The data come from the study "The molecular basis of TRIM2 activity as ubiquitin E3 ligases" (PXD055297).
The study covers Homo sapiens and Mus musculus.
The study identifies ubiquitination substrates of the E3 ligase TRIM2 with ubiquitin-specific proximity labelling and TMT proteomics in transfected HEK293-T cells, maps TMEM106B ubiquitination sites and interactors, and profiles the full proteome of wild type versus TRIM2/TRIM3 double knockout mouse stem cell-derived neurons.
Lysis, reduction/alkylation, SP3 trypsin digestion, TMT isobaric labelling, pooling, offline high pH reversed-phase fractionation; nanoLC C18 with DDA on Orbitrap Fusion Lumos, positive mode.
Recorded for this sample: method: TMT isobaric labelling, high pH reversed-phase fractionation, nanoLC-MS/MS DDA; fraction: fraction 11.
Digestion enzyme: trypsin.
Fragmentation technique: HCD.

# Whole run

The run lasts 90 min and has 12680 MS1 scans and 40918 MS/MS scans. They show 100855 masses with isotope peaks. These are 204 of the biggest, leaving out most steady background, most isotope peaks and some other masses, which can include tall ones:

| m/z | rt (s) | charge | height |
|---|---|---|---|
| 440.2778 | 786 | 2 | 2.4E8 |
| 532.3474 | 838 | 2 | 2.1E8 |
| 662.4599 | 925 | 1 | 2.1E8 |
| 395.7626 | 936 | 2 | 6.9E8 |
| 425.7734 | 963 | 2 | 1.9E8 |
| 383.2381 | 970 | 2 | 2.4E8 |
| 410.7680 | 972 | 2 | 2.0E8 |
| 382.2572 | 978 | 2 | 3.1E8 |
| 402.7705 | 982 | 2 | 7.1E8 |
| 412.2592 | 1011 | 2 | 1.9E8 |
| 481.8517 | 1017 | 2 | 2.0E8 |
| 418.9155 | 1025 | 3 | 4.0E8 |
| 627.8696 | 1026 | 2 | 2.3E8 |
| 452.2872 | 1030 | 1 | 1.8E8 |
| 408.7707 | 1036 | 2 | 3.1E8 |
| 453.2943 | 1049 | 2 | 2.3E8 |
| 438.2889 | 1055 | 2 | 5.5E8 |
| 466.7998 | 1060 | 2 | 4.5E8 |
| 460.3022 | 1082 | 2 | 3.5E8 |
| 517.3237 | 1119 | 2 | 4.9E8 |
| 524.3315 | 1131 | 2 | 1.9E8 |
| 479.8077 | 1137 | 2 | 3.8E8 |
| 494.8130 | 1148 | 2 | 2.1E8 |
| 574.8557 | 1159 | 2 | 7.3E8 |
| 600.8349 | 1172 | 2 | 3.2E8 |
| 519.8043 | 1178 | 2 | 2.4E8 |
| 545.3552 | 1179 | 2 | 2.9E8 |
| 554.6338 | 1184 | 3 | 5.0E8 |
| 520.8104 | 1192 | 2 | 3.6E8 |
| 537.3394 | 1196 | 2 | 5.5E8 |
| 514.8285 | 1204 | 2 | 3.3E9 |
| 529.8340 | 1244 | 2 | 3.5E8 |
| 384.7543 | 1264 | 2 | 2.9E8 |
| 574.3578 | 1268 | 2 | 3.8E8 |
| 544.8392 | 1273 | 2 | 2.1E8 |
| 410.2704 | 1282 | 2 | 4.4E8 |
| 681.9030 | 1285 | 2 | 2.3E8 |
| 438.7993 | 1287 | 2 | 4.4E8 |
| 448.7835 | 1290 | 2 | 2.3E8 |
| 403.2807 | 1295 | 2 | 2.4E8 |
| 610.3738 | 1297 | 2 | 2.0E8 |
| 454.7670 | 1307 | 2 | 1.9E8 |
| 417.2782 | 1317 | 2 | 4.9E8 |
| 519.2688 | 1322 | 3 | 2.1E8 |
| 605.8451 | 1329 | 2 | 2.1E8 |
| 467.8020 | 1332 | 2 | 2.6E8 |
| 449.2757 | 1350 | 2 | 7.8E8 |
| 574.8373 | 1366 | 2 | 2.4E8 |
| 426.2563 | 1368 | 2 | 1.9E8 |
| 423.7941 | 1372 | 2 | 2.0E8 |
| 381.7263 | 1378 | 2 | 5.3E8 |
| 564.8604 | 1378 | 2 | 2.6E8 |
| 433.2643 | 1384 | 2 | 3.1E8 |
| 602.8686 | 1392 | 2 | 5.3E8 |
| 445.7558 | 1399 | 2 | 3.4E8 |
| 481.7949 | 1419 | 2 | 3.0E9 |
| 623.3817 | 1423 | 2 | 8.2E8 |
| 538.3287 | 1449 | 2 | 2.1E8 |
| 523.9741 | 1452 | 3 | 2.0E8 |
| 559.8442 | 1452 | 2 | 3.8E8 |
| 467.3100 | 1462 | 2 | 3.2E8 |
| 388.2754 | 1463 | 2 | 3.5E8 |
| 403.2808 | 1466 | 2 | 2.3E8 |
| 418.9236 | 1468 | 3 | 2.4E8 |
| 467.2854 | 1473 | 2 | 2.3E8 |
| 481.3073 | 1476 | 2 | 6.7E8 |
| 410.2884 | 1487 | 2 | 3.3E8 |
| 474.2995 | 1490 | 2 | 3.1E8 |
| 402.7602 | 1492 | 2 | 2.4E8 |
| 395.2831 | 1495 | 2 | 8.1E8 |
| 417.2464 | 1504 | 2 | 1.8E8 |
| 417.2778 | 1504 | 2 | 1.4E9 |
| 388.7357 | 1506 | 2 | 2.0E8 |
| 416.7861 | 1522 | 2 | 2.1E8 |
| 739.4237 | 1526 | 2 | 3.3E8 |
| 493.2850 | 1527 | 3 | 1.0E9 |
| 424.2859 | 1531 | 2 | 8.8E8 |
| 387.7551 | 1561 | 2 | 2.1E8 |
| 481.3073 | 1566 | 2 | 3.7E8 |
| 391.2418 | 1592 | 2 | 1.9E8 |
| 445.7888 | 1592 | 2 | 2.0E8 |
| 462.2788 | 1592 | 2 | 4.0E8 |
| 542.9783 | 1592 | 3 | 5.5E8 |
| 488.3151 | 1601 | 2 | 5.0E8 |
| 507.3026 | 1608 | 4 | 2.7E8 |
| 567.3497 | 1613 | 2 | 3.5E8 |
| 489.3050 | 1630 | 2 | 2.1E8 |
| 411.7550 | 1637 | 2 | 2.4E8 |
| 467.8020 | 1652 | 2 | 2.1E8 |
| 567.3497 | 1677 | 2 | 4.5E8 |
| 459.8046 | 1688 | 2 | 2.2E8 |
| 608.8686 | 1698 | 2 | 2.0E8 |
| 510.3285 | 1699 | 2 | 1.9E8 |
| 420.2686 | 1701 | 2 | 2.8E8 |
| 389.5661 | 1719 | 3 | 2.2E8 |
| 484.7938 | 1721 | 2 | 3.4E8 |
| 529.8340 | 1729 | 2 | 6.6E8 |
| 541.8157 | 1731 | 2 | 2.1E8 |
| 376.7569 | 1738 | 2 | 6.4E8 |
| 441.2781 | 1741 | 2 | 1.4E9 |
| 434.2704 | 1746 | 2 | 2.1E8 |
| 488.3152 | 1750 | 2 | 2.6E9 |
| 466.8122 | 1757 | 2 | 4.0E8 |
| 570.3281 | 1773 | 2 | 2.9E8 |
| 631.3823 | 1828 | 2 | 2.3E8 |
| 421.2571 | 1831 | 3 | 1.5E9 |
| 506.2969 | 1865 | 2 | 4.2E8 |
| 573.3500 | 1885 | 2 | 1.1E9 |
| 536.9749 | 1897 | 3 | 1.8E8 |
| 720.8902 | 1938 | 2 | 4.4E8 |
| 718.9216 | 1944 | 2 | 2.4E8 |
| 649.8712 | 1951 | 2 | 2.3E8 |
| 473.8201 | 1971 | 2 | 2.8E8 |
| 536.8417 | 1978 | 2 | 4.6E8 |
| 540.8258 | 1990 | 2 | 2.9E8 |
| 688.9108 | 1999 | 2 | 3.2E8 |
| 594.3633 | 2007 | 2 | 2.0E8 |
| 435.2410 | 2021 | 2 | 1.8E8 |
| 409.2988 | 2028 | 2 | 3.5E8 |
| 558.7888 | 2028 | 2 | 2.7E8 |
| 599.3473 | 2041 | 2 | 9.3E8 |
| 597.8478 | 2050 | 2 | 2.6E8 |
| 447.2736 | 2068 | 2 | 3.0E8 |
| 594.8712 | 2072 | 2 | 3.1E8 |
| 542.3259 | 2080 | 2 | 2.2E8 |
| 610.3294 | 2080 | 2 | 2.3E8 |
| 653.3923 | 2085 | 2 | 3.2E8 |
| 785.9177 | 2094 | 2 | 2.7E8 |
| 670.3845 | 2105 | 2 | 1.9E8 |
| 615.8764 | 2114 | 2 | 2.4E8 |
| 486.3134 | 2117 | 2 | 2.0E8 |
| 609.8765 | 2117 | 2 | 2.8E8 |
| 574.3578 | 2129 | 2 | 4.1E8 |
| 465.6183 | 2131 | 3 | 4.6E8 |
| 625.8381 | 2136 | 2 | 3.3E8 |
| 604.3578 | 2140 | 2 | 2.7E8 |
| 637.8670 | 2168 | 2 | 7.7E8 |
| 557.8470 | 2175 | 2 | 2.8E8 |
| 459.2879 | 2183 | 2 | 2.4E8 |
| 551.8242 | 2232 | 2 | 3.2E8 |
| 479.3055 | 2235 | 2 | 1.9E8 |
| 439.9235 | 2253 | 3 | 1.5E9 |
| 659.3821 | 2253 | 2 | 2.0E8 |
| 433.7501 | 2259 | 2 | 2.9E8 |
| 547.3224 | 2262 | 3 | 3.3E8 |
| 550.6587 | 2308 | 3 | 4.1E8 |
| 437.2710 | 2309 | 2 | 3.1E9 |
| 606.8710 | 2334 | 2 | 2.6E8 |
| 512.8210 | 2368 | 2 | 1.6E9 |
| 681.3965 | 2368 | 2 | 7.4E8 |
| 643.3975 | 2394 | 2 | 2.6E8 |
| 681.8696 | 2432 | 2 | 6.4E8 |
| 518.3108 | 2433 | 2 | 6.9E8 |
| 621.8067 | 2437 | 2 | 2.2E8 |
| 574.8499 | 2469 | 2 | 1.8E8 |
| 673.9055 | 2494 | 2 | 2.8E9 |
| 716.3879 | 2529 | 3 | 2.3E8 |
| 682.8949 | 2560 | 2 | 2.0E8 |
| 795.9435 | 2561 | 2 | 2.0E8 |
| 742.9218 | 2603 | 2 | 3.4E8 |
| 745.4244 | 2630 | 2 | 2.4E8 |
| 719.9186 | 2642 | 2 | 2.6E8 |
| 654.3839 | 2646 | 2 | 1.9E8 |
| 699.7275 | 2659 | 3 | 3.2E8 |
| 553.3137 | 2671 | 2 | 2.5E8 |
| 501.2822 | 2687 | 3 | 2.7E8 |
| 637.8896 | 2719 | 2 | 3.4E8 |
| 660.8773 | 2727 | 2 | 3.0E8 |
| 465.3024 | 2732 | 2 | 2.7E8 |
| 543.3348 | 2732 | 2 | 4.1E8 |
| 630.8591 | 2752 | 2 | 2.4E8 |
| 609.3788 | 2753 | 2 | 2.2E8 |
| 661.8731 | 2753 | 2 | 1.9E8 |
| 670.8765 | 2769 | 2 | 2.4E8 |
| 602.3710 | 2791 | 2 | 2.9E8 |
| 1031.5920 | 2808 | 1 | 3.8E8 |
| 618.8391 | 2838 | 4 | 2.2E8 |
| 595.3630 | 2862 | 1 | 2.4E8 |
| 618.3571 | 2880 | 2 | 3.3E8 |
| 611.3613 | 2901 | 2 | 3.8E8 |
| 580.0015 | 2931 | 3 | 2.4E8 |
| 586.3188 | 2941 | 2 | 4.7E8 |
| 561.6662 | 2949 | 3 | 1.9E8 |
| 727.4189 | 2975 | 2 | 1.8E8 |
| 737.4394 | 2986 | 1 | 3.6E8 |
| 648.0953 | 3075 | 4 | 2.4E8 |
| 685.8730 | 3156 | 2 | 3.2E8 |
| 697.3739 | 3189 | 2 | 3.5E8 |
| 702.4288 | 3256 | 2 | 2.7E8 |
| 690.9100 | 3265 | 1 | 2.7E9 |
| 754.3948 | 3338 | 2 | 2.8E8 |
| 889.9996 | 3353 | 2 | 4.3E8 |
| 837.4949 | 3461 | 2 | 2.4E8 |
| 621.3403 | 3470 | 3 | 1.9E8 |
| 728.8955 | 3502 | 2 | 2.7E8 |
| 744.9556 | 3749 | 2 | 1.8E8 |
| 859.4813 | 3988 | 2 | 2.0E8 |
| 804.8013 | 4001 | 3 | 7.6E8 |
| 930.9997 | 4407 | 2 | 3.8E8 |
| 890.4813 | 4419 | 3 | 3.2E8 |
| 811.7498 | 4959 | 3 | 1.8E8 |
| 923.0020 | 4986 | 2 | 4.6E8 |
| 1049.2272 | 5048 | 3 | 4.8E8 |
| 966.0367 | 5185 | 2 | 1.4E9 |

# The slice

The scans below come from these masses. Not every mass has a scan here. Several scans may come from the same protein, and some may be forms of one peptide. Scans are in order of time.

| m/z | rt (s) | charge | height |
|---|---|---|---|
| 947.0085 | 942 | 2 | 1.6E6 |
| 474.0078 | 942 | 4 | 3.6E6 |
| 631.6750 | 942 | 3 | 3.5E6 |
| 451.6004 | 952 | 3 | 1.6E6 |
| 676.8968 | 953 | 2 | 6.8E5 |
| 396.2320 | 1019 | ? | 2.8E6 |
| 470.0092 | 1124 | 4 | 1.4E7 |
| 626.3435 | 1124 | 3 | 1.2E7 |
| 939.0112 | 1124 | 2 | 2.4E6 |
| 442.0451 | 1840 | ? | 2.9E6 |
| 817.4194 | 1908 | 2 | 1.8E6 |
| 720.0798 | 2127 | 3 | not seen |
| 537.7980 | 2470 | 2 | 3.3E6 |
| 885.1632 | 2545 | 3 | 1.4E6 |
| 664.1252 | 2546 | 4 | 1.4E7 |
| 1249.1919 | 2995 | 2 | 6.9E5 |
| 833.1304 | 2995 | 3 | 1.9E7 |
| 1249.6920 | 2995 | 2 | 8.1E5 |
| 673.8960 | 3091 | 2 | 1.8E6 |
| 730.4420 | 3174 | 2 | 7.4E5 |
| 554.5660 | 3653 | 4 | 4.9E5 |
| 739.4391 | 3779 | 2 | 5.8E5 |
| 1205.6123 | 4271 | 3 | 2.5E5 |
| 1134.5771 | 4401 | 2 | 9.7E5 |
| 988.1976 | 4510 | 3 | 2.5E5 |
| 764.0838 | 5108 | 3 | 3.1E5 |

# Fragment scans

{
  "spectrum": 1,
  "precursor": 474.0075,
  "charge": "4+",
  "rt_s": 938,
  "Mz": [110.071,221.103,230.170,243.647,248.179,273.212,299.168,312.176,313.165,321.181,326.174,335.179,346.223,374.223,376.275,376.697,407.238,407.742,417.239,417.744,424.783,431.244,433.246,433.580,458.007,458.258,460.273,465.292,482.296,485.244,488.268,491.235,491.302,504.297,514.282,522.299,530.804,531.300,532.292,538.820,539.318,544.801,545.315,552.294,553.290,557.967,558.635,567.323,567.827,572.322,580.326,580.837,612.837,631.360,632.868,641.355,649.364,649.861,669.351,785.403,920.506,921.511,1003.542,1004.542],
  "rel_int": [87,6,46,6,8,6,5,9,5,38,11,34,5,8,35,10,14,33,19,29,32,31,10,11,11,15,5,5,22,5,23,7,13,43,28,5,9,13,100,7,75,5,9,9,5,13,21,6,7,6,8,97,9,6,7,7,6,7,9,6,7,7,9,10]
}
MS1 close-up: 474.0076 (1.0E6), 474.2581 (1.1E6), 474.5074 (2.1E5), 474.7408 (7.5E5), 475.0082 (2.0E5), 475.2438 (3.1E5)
Labelled peaks: [(110.071, "imm(H)"), (230.170, "cleaved tag"), (326.174, "b5-H2O²⁺"), (335.179, "b5²⁺"), (374.223, "b2"), (376.275, "y1"), (424.783, "y3²⁺"), (431.244, "b3"), (458.007, "p-CH4SO⁴⁺"), (458.258, "p-CH4SO⁴⁺ M+1"), (482.296, "y4²⁺"), (491.302, "y2"), (504.297, "a4"), (514.282, "b4-H2O"), (530.804, "y5-NH3²⁺"), (532.292, "b4"), (539.318, "y5²⁺"), (580.837, "y6-CH4SO²⁺"), (612.837, "y6²⁺"), (641.355, "a5"), (669.351, "b5")]
Rank 1: (tmt)-GSGTHM(ox)NDK(tmt)DK(tmt)
Est. probability: 0.99
From: Basigin (Bsg, P18572)

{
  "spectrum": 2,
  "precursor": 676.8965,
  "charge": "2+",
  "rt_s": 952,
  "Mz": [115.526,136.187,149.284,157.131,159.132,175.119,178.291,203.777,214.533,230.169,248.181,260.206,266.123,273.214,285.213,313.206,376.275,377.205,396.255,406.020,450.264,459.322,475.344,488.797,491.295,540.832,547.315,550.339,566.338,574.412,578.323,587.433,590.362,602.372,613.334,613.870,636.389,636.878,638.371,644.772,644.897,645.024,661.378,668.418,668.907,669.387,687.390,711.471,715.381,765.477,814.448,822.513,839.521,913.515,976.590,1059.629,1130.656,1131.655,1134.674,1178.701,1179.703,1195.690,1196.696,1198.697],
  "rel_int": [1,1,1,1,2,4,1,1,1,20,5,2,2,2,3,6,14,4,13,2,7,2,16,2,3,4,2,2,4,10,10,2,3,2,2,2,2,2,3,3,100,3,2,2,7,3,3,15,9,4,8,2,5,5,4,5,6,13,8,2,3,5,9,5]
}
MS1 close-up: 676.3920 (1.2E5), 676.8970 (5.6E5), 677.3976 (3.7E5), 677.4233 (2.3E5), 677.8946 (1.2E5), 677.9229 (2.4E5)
Labelled peaks: [(230.169, "cleaved tag"), (376.275, "y1"), (377.205, "b1"), (450.264, "b2-CH4SO"), (475.344, "y2"), (488.797, "y6²⁺"), (574.412, "y3"), (578.323, "b3-CH4SO"), (644.897, "p-CH4SO²⁺"), (711.471, "y4"), (715.381, "b4-CH4SO"), (814.448, "b5-CH4SO"), (839.521, "y5"), (913.515, "b6-CH4SO"), (976.590, "y6")]
Rank 1: (tmt)-M(ox)HQHVVK(tmt)
Est. probability: 0.99
From: Type 1 phosphatidylinositol 4,5-bisphosphate 4-phosphatase (Pip4p1, Q3TWL2)

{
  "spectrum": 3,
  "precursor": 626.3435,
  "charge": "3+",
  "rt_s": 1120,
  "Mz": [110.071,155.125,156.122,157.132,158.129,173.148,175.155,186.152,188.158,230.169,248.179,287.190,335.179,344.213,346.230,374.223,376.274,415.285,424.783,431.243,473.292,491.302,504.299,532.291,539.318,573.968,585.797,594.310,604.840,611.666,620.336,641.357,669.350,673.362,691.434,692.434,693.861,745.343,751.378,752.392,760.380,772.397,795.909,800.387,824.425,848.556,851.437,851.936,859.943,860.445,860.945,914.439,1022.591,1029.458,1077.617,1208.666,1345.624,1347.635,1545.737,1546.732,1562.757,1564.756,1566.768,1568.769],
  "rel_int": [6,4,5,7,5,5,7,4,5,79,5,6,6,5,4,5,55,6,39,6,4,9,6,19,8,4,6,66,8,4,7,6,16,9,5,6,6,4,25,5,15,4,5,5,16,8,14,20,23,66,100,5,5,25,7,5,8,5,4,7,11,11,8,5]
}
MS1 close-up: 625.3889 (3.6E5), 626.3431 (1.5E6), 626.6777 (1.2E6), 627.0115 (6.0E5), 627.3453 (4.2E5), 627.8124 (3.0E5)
Against scan 1, the neutral mass is about 15.99 Da lighter. Shared peaks include scan 1's b3, b4, b5, b5²⁺, y1, y2, y3²⁺ and y5²⁺. Shifted by that mass, divided by the ion's charge: scan 1's y6²⁺ to 604.840.
Labelled peaks: [(110.071, "imm(H)"), (230.169, "cleaved tag"), (287.190, "b1"), (335.179, "b5²⁺"), (346.230, "a2"), (374.223, "b2"), (376.274, "y1"), (424.783, "y3²⁺"), (431.243, "b3"), (473.292, "y2-H2O"), (491.302, "y2"), (504.299, "a4"), (532.291, "b4"), (539.318, "y5²⁺"), (604.840, "y6²⁺"), (620.336, "p-H2O³⁺"), (641.357, "a5"), (669.350, "b5"), (673.362, "y7²⁺"), (693.861, "b9²⁺"), (751.378, "b10²⁺"), (752.392, "y9²⁺"), (772.397, "a6"), (795.909, "y10²⁺"), (800.387, "b6"), (848.556, "y3"), (914.439, "b7"), (1029.458, "b8"), (1077.617, "y5"), (1208.666, "y6")]
Rank 1: (tmt)-GSGTHMNDK(tmt)DK(tmt)
Est. probability: 0.99
From: Basigin (Bsg, P18572)

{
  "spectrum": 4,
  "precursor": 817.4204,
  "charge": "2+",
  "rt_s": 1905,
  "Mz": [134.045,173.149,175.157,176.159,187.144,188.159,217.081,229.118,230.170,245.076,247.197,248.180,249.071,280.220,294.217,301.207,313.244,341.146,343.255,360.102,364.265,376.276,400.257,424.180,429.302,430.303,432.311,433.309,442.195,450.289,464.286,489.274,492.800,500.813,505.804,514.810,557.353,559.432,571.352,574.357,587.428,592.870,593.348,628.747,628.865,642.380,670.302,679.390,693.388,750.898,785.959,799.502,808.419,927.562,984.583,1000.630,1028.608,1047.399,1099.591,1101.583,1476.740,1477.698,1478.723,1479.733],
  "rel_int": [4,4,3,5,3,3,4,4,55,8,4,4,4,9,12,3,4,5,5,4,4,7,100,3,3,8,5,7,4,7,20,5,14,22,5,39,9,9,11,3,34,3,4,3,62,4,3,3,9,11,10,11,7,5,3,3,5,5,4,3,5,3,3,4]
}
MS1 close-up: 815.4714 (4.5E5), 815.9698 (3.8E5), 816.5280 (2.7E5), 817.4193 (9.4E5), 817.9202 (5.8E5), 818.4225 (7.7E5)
Labelled peaks: [(134.045, "y1"), (230.170, "cleaved tag"), (249.071, "y2"), (341.146, "internal-PDQ"), (360.102, "y3-H2O"), (442.195, "internal-PDQT"), (505.804, "b5-H2O²⁺"), (514.810, "b5²⁺"), (559.432, "a1"), (571.352, "b6²⁺"), (587.428, "b1"), (628.865, "b7²⁺"), (670.302, "internal-PDQTLD"), (693.388, "b8²⁺"), (750.898, "b9²⁺"), (799.502, "b3"), (808.419, "p-H2O²⁺"), (927.562, "b4"), (1028.608, "b5"), (1047.399, "y9")]
Rank 1: (tmt)-K(tmt)PDQTLDEDD
Est. probability: 0.99
From: Basigin (Bsg, P18572)

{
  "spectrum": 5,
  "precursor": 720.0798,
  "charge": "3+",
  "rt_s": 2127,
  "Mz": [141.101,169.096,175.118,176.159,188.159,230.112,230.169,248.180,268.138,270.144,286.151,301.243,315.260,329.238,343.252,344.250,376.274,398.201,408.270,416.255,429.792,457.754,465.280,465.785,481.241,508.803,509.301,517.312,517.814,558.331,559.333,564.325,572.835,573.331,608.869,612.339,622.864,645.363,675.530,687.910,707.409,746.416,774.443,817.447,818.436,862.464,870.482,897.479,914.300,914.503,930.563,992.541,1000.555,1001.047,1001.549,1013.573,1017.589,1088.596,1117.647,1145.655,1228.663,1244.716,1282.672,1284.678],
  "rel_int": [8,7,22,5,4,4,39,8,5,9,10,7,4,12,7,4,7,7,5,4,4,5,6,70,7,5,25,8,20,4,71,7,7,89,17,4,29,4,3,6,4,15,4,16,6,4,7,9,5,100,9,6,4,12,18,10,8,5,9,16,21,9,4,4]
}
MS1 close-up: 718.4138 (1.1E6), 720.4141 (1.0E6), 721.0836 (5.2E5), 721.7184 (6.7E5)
Labelled peaks: [(141.101, "internal-PA-CO"), (169.096, "internal-PA"), (175.118, "y1"), (230.112, "internal-TQ"), (230.169, "cleaved tag"), (270.144, "internal-PAT"), (286.151, "y2-NH3"), (301.243, "a1"), (329.238, "b1"), (398.201, "internal-PATQ"), (408.270, "b3²⁺"), (416.255, "y3"), (457.754, "y8²⁺"), (465.785, "b4²⁺"), (509.301, "b5²⁺"), (517.312, "y4"), (564.325, "b6-H2O²⁺"), (573.331, "b6²⁺"), (622.864, "b7²⁺"), (645.363, "y5"), (746.416, "y6"), (817.447, "y7"), (897.479, "y8-NH3"), (914.503, "y8"), (930.563, "b4"), (992.541, "b14²⁺"), (1000.555, "b5-NH3"), (1013.573, "y9"), (1017.589, "b5"), (1145.655, "b6"), (1228.663, "y11"), (1244.716, "b7")]
Rank 1: (tmt)-VK(tmt)EDSQVPATQTLQR
Est. probability: 0.99
From: A-kinase anchor protein 12 (Akap12, Q9WTQ5)

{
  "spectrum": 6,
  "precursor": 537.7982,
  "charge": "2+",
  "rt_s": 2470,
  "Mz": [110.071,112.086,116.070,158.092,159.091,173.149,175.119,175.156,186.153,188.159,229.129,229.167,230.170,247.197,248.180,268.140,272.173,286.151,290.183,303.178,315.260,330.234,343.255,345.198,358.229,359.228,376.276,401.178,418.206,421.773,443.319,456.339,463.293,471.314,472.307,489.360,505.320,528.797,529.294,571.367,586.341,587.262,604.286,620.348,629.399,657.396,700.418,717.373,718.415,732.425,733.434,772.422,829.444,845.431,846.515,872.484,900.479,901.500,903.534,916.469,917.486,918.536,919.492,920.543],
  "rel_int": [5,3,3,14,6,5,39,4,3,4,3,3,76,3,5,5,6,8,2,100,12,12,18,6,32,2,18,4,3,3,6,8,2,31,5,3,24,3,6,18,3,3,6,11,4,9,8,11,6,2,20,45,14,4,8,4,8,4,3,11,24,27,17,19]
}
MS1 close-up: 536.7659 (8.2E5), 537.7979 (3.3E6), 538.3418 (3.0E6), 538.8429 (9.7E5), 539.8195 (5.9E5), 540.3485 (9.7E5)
Labelled peaks: [(112.086, "imm(R-NH3)"), (158.092, "y1-NH3"), (159.091, "imm(W)"), (175.119, "y1"), (229.129, "y2-NH3"), (230.170, "cleaved tag"), (286.151, "y3-NH3"), (303.178, "y3"), (330.234, "a1"), (358.229, "b1"), (401.178, "y4-NH3"), (418.206, "y4"), (443.319, "a2"), (471.314, "b2"), (528.797, "p-H2O²⁺"), (587.262, "y5-NH3"), (604.286, "y5"), (629.399, "a3"), (657.396, "b3"), (717.373, "y6"), (772.422, "b4"), (829.444, "b5"), (872.484, "a6"), (900.479, "b6")]
Rank 1: (tmt)-QLWDGAR
Est. probability: 0.99
From: Basigin (Bsg, P18572) (or a close relative)

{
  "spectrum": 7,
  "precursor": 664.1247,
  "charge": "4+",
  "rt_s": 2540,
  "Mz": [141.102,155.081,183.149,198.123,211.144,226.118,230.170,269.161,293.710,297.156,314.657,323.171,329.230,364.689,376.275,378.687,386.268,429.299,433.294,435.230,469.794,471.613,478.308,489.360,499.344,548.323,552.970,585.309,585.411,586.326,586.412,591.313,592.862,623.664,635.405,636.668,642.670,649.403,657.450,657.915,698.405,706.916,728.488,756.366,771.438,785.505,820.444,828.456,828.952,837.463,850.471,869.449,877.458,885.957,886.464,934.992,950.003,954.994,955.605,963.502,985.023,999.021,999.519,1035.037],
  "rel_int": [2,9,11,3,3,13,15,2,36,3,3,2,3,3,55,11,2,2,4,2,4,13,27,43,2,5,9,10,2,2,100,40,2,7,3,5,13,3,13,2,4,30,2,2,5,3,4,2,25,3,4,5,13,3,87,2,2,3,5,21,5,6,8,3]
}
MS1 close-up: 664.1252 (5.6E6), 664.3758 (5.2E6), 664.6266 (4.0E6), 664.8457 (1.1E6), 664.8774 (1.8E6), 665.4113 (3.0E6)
Labelled peaks: [(155.081, "internal-PG"), (183.149, "internal-PL-CO"), (211.144, "internal-PL"), (226.118, "internal-PGA"), (230.170, "cleaved tag"), (293.710, "y3²⁺"), (297.156, "internal-PGAA"), (329.230, "y4²⁺"), (376.275, "y1"), (386.268, "b1"), (469.794, "b4-NH3²⁺"), (471.613, "b8³⁺"), (478.308, "b4²⁺"), (489.360, "y2"), (552.970, "b10³⁺"), (586.412, "y3"), (591.313, "b11³⁺"), (592.862, "b6²⁺"), (623.664, "b12³⁺"), (642.670, "b13³⁺"), (649.403, "b7²⁺"), (657.450, "y4"), (698.405, "b8-NH3²⁺"), (706.916, "b8²⁺"), (728.488, "y5"), (771.438, "b9²⁺"), (785.505, "y6"), (820.444, "b10-NH3²⁺"), (828.952, "b10²⁺"), (877.458, "b11-H2O²⁺"), (886.464, "b11²⁺"), (934.992, "b12²⁺"), (954.994, "b13-NH3²⁺"), (955.605, "b4"), (963.502, "b13²⁺"), (999.021, "b14²⁺"), (999.519, "b14²⁺ M+1")]
Rank 1: (tmt)-RK(tmt)PDQTLDEDDPGAAPLK(tmt)
Est. probability: 0.99
From: Basigin (Bsg, P18572)

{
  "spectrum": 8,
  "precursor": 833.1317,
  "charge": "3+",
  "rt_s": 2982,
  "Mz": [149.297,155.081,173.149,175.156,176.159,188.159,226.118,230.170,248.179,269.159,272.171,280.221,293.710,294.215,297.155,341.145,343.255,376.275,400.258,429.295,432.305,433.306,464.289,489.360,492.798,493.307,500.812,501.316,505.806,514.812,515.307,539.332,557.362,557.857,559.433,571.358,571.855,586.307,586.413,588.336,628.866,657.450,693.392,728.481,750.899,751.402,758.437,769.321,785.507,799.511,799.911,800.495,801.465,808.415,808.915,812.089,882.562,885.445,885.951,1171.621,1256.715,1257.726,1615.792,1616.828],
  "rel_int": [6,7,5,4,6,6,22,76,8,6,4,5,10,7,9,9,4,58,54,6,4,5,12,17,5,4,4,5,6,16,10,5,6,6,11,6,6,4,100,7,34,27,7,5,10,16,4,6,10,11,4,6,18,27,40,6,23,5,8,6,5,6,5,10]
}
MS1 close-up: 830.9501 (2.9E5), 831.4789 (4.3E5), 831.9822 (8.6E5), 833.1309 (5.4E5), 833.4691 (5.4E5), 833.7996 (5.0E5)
Relative to scan 7, this peptide measures about 156.10 Da lighter. Shared peaks include that scan's y1, y2, y3, y3²⁺, y4, y5 and y6. Shifted by that mass, divided by the ion's charge: scan 7's b4 to 799.511 (b3 here), b4²⁺ to 400.258 (b3²⁺ here), b6²⁺ to 514.812 (b5²⁺ here), b7²⁺ to 571.358 (b6²⁺ here), b8²⁺ to 628.866 (b7²⁺ here).
Labelled peaks: [(155.081, "internal-PG"), (226.118, "internal-PGA"), (230.170, "cleaved tag"), (293.710, "y3²⁺"), (294.215, "b1²⁺"), (297.155, "internal-PGAA"), (341.145, "internal-PDQ"), (376.275, "y1"), (400.258, "b3²⁺"), (464.289, "b4²⁺"), (489.360, "y2"), (505.806, "b5-H2O²⁺"), (514.812, "b5²⁺"), (559.433, "a1"), (571.358, "b6²⁺"), (571.855, "b6²⁺ M+1"), (586.413, "y3"), (628.866, "b7²⁺"), (657.450, "y4"), (693.392, "b8²⁺"), (728.481, "y5"), (750.899, "b9²⁺"), (751.402, "b9²⁺ M+1"), (785.507, "y6"), (799.511, "b3"), (808.415, "b10²⁺"), (808.915, "b10²⁺ M+1"), (882.562, "y7"), (885.445, "b12²⁺"), (885.951, "b12²⁺ M+1"), (1256.715, "b7"), (1257.726, "b7 M+1")]
Rank 1: (tmt)-K(tmt)PDQTLDEDDPGAAPLK(tmt)
Est. probability: 0.99
From: Basigin (Bsg, P18572)

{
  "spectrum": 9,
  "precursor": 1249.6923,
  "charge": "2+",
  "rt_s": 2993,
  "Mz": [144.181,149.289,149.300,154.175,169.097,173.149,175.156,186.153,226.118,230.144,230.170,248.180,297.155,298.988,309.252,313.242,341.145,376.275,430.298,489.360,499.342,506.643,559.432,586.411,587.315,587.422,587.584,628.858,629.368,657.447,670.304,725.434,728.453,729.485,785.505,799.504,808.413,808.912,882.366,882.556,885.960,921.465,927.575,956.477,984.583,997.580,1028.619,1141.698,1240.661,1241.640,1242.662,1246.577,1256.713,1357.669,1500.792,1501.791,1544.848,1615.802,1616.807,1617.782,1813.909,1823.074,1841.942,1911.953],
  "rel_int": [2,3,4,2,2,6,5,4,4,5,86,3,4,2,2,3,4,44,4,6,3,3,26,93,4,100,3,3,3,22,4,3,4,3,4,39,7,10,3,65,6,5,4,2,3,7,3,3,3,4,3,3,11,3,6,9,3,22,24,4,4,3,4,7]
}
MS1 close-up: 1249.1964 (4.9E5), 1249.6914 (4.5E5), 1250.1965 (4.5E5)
Labelled peaks: [(169.097, "internal-AP"), (226.118, "internal-PGA"), (230.170, "cleaved tag"), (297.155, "internal-PGAA"), (341.145, "internal-PDQ"), (376.275, "y1"), (489.360, "y2"), (559.432, "a1"), (586.411, "y3"), (587.422, "b1"), (657.447, "y4"), (670.304, "internal-PDQTLD"), (785.505, "y6"), (799.504, "b3"), (808.413, "b10²⁺"), (808.912, "b10²⁺ M+1"), (882.556, "y7"), (927.575, "b4"), (956.477, "b14²⁺"), (997.580, "y8"), (1028.619, "b5"), (1141.698, "b6"), (1240.661, "p-NH3²⁺"), (1241.640, "y10"), (1256.713, "b7"), (1500.792, "b9"), (1501.791, "b9 M+1"), (1615.802, "b10"), (1616.807, "b10 M+1"), (1813.909, "y15"), (1911.953, "b14")]
Rank 1: (tmt)-K(tmt)PDQTLDEDDPGAAPLK(tmt) isolated at M+1
Est. probability: 0.99
From: Basigin (Bsg, P18572)

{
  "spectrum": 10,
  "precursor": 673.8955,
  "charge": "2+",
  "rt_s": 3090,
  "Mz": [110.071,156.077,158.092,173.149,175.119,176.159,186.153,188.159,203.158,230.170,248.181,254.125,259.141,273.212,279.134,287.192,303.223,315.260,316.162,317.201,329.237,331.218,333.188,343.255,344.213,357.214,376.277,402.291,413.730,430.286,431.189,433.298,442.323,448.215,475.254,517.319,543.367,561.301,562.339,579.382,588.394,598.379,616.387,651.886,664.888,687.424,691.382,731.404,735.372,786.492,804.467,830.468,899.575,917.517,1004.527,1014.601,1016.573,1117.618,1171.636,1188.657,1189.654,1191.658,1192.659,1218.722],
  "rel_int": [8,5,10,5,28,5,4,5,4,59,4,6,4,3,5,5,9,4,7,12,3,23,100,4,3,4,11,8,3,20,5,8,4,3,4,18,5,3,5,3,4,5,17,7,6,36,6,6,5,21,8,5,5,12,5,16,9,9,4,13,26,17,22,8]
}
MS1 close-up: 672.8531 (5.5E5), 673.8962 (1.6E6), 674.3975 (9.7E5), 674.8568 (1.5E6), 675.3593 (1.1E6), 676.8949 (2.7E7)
Labelled peaks: [(158.092, "y1-NH3"), (175.119, "y1"), (230.170, "cleaved tag"), (259.141, "y2-NH3"), (303.223, "a1"), (316.162, "y3-NH3"), (331.218, "b1"), (333.188, "y3"), (357.214, "internal-VSVA"), (402.291, "a2"), (430.286, "b2"), (431.189, "y4-NH3"), (448.215, "y4"), (517.319, "b3"), (561.301, "y5"), (588.394, "a4"), (598.379, "b4-H2O"), (616.387, "b4"), (664.888, "p-H2O²⁺"), (687.424, "b5"), (731.404, "y7"), (786.492, "b6"), (830.468, "y8"), (899.575, "b7"), (1014.601, "b8"), (1016.573, "y10")]
Rank 1: (tmt)-TVSVAVIDGTR
Est. probability: 0.99
From: A-kinase anchor protein 12 (Akap12, Q9WTQ5)

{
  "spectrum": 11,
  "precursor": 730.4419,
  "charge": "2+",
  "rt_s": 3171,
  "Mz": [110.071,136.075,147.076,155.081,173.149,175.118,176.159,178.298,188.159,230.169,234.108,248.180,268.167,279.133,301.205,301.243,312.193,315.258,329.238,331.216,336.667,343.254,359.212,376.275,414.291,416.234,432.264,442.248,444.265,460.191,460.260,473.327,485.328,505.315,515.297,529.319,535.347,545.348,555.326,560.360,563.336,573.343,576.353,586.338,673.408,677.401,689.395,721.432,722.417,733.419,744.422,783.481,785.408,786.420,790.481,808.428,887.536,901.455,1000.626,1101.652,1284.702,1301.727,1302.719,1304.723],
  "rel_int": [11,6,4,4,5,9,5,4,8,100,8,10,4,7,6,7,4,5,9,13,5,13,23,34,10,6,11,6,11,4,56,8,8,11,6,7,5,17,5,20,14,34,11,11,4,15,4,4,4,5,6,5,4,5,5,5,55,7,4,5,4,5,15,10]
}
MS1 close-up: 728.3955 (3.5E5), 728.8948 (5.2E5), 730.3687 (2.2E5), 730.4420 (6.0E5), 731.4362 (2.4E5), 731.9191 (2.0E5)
Labelled peaks: [(230.169, "cleaved tag"), (312.193, "internal-TIP"), (331.216, "a1"), (359.212, "b1"), (376.275, "y1"), (432.264, "a2"), (442.248, "b2-H2O"), (460.260, "b2"), (505.315, "y2"), (545.348, "a3"), (555.326, "b3-H2O"), (573.343, "b3"), (576.353, "y3"), (677.401, "y4"), (721.432, "p-H2O²⁺"), (783.481, "b5"), (790.481, "y5"), (887.536, "y6"), (1000.626, "y7")]
Rank 1: (tmt)-ETIPLTAEK(tmt)
Est. probability: 0.99
From: G1/S-specific cyclin-D1 (Ccnd1, P25322) (or a close relative)
Looks chimeric with: (tmt)-VDAAWEPSK(tmt), charge 2, m/z 730.91; its peaks: b2 444.265, b3 515.297, y3 560.360, b4 586.338, b6 901.455

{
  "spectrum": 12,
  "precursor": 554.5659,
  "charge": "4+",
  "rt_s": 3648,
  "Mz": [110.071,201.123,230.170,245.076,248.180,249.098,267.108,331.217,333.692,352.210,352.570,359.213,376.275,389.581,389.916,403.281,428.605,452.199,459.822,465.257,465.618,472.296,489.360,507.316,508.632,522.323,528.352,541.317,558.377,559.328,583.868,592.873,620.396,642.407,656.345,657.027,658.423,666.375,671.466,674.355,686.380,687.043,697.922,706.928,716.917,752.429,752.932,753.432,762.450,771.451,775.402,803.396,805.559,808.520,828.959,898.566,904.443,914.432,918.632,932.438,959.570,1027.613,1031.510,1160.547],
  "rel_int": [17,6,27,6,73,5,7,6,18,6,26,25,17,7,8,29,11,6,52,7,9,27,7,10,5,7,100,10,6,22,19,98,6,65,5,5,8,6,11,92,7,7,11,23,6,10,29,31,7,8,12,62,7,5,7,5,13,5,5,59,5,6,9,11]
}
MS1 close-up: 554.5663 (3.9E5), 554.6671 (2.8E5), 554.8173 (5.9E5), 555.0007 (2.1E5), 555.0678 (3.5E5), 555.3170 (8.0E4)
Labelled peaks: nothing assigned
Rank 1: not identified

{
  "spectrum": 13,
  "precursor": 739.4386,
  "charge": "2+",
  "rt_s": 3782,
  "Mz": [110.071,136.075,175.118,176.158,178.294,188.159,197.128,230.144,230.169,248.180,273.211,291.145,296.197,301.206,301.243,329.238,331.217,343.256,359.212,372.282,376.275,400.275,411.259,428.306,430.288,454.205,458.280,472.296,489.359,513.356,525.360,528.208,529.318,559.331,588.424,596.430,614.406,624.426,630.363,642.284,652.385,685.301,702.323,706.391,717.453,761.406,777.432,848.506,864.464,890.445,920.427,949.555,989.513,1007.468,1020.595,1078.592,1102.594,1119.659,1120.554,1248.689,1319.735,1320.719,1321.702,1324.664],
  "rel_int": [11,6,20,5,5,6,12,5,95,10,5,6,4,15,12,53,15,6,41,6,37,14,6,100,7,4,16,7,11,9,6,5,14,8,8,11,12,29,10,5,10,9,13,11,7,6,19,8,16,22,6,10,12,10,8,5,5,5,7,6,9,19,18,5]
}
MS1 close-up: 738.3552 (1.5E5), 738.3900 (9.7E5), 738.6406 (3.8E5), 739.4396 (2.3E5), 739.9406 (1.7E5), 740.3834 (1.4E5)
Labelled peaks: [(230.169, "cleaved tag"), (331.217, "a1"), (359.212, "b1"), (376.275, "y1"), (430.288, "a2"), (458.280, "b2"), (489.359, "y2"), (529.318, "b3"), (588.424, "y3"), (630.363, "b4"), (761.406, "b5"), (848.506, "y5"), (890.445, "b6"), (949.555, "y6"), (989.513, "b7"), (1020.595, "y7"), (1102.594, "b8"), (1119.659, "y8")]
Rank 1: (tmt)-EVATMEVLK(tmt)
Est. probability: 0.99
From: Methylenetetrahydrofolate reductase (NADPH) (Mthfr, Q9WU20)
Looks chimeric with: (tmt)-ELSFAPPMSDR, charge 2, m/z 739.88; its peaks: y1 175.118, b2 472.296, b3 559.331, y6 702.323, b4 706.391, b5 777.432, y8 920.427

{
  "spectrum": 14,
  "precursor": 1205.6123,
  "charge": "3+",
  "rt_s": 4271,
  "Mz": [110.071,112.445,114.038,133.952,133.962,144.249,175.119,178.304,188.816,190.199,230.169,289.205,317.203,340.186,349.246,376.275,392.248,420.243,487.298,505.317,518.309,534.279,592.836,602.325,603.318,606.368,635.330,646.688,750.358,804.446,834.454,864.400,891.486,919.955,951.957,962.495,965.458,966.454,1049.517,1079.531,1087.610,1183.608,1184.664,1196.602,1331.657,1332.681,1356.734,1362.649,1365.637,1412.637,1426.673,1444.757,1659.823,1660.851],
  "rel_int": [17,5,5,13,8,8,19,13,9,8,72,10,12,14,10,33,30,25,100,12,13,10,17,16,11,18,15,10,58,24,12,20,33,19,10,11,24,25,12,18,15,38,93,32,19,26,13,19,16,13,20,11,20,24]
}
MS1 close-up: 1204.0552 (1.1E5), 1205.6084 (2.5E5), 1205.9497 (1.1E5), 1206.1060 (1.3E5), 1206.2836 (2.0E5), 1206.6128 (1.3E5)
Labelled peaks: [(110.071, "imm(H)"), (230.169, "cleaved tag"), (289.205, "a1"), (317.203, "b1"), (340.186, "internal-EPL"), (376.275, "y1"), (505.317, "y2"), (592.836, "y9²⁺"), (606.368, "y3"), (804.446, "b5"), (891.486, "b6"), (951.957, "b15²⁺"), (1087.610, "y8"), (1184.664, "y9"), (1196.602, "b9"), (1356.734, "y11"), (1362.649, "b24²⁺"), (1426.673, "b11")]
Rank 1: (tmt)-SPSW(kyn)ISASM(ox)TEPLEHAEGVATPPVGEVTEK(tmt)
Est. probability: 0.35
Alternative assignments: another sequence or form, 0.65
From: A-kinase anchor protein 12 (Akap12, Q9WTQ5), if the peptide is right

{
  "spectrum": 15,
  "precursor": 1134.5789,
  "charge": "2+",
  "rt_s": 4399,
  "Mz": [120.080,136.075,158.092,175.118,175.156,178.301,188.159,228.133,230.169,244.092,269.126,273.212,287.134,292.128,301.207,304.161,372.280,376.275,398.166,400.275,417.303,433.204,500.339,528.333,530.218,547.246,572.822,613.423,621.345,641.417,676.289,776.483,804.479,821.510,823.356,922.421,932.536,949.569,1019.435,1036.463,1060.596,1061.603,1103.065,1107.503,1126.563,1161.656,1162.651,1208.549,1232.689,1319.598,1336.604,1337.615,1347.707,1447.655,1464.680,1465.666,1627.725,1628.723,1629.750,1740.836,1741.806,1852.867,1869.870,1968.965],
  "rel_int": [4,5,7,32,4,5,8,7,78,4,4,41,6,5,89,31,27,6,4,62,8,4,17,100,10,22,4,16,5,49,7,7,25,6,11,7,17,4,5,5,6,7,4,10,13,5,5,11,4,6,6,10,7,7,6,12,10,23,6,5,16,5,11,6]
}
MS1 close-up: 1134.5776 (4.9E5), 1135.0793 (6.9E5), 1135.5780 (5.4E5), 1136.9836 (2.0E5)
Labelled peaks: [(120.080, "imm(F)"), (136.075, "imm(Y)"), (158.092, "y1-NH3"), (175.118, "y1"), (228.133, "internal-VQ"), (230.169, "cleaved tag"), (244.092, "internal-EN"), (273.212, "a1"), (287.134, "y2-NH3"), (292.128, "internal-YQ"), (301.207, "b1"), (304.161, "y2"), (372.280, "a2"), (400.275, "b2"), (433.204, "y3"), (500.339, "a3"), (528.333, "b3"), (530.218, "y4-NH3"), (547.246, "y4"), (613.423, "a4"), (641.417, "b4"), (676.289, "y5"), (776.483, "a5"), (804.479, "b5"), (823.356, "y6"), (922.421, "y7"), (932.536, "b6"), (1019.435, "y8-NH3"), (1036.463, "y8"), (1060.596, "b7"), (1061.603, "b7 M+1"), (1107.503, "y9"), (1208.549, "y10"), (1232.689, "b9"), (1336.604, "y11"), (1464.680, "y12"), (1627.725, "y13")]
Rank 1: (tmt)-AVQLYQQTANVFENEER
Est. probability: 0.99
From: Gamma-soluble NSF attachment protein (Napg, Q9CWZ7)

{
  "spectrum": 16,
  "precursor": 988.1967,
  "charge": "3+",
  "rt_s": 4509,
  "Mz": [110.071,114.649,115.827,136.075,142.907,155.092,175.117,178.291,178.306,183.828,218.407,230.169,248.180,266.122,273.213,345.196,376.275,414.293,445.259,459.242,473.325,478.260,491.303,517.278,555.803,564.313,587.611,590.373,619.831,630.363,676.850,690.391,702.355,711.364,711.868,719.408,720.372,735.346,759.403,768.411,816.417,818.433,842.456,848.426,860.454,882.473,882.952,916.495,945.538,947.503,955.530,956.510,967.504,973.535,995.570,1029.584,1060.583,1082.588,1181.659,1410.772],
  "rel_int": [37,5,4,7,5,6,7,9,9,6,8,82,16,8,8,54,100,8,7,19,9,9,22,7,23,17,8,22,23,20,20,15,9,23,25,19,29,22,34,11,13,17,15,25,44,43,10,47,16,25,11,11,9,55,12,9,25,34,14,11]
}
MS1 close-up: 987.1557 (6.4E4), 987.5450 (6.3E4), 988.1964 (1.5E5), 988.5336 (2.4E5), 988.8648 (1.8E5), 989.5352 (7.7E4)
Labelled peaks: nothing assigned
Rank 1: unidentified
Some peaks fit a peptide that may have been co-isolated: (tmt)-NDFEIVLPENAEK(tmt), charge 2, m/z 988.54; its peaks: y1 376.275, b2 459.242, b4 735.346, y6 916.495, b6 947.503, y7 1029.584, b7 1060.583

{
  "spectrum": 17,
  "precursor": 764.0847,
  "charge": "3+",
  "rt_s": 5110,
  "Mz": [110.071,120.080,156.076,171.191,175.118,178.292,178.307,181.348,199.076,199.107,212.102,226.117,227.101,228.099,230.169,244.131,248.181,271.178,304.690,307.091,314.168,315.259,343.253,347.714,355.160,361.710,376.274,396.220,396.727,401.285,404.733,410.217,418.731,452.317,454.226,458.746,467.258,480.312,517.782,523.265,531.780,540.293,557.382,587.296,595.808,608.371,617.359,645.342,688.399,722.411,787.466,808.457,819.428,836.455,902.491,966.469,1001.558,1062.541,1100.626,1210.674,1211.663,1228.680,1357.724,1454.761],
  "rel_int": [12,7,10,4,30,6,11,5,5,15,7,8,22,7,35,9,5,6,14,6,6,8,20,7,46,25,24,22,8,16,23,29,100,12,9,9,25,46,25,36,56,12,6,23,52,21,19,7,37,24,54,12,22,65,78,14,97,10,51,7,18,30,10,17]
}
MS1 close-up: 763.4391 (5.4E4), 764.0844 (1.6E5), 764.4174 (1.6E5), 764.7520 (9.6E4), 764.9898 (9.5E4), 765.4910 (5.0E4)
Labelled peaks: [(110.071, "imm(H)"), (175.118, "y1"), (199.107, "internal-PE-CO"), (212.102, "internal-NP"), (227.101, "internal-PE"), (230.169, "cleaved tag"), (271.178, "y2-NH3"), (304.690, "b3²⁺"), (314.168, "internal-VVD"), (315.259, "a1"), (343.253, "b1"), (355.160, "internal-PEQ"), (361.710, "b4²⁺"), (401.285, "y3"), (410.217, "b5-NH3²⁺"), (418.731, "b5²⁺"), (452.317, "a2"), (454.226, "internal-PEQV"), (458.746, "b6-NH3²⁺"), (467.258, "b6²⁺"), (480.312, "b2"), (523.265, "b7-NH3²⁺"), (531.780, "b7²⁺"), (587.296, "b8-NH3²⁺"), (595.808, "b8²⁺"), (608.371, "b3"), (617.359, "y5"), (645.342, "b9²⁺"), (688.399, "y6"), (722.411, "b4"), (787.466, "y7"), (808.457, "a5"), (819.428, "b5-NH3"), (836.455, "b5"), (902.491, "y8"), (1001.558, "y9"), (1062.541, "b7"), (1100.626, "y10"), (1210.674, "y11-H2O"), (1211.663, "y11-NH3"), (1228.680, "y11"), (1357.724, "y12")]
Rank 1: (tmt)-LHQNNPEQVVDVASELLR
Est. probability: 0.99
From: Importin-4 (Ipo4, Q8VI75)

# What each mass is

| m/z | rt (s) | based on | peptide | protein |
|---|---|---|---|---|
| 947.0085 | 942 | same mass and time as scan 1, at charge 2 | (tmt)-GSGTHM(ox)NDK(tmt)DK(tmt) | Bsg |
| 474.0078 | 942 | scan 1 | (tmt)-GSGTHM(ox)NDK(tmt)DK(tmt) | Bsg |
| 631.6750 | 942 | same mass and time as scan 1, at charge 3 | (tmt)-GSGTHM(ox)NDK(tmt)DK(tmt) | Bsg |
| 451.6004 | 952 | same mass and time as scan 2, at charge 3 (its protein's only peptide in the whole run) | (tmt)-M(ox)HQHVVK(tmt) | Pip4p1 (rests on one peptide) |
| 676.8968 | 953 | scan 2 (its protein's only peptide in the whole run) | (tmt)-M(ox)HQHVVK(tmt) | Pip4p1 (rests on one peptide) |
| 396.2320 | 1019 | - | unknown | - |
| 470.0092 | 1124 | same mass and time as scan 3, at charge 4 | (tmt)-GSGTHMNDK(tmt)DK(tmt) | Bsg |
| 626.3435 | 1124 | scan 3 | (tmt)-GSGTHMNDK(tmt)DK(tmt) | Bsg |
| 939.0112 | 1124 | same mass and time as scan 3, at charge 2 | (tmt)-GSGTHMNDK(tmt)DK(tmt) | Bsg |
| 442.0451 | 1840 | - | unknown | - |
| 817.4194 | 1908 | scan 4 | (tmt)-K(tmt)PDQTLDEDD | Bsg |
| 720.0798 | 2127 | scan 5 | (tmt)-VK(tmt)EDSQVPATQTLQR | Akap12 |
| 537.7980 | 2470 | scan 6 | (tmt)-QLWDGAR | Bsg (or a close relative) |
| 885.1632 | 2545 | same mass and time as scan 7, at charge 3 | (tmt)-RK(tmt)PDQTLDEDDPGAAPLK(tmt) | Bsg |
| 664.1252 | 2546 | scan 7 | (tmt)-RK(tmt)PDQTLDEDDPGAAPLK(tmt) | Bsg |
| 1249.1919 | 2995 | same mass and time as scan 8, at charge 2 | (tmt)-K(tmt)PDQTLDEDDPGAAPLK(tmt) | Bsg |
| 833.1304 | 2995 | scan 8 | (tmt)-K(tmt)PDQTLDEDDPGAAPLK(tmt) | Bsg |
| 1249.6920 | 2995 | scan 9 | (tmt)-K(tmt)PDQTLDEDDPGAAPLK(tmt) isolated at M+1 | Bsg |
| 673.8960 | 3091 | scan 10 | (tmt)-TVSVAVIDGTR | Akap12 |
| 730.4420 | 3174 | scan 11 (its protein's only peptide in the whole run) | (tmt)-ETIPLTAEK(tmt) | Ccnd1 (or a close relative) (rests on one peptide) |
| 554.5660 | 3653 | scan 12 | unknown | - |
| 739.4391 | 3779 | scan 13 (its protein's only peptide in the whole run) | (tmt)-EVATMEVLK(tmt) | Mthfr (rests on one peptide) |
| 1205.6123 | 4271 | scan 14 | (tmt)-SPSW(kyn)ISASM(ox)TEPLEHAEGVATPPVGEVTEK(tmt) (only a guess) | Akap12, if the peptide is right |
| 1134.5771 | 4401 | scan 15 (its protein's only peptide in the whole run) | (tmt)-AVQLYQQTANVFENEER | Napg (rests on one peptide) |
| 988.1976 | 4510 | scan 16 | unknown | - |
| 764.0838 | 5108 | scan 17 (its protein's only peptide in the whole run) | (tmt)-LHQNNPEQVVDVASELLR | Ipo4 (rests on one peptide) |

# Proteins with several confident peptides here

- Scans 1, 3, 4, 6, 7, 8 and 9: 5 peptides of Basigin (Bsg, P18572). These scans cover residues 69-75 and 353-381 of its 389 residues. 1 of the peptides could also come from a close relative.
- Scans 5 and 10: 2 peptides of A-kinase anchor protein 12 (Akap12, Q9WTQ5). These scans cover residues 871-881 and 1029-1043 of its 1684 residues. Scan 14 may belong here too.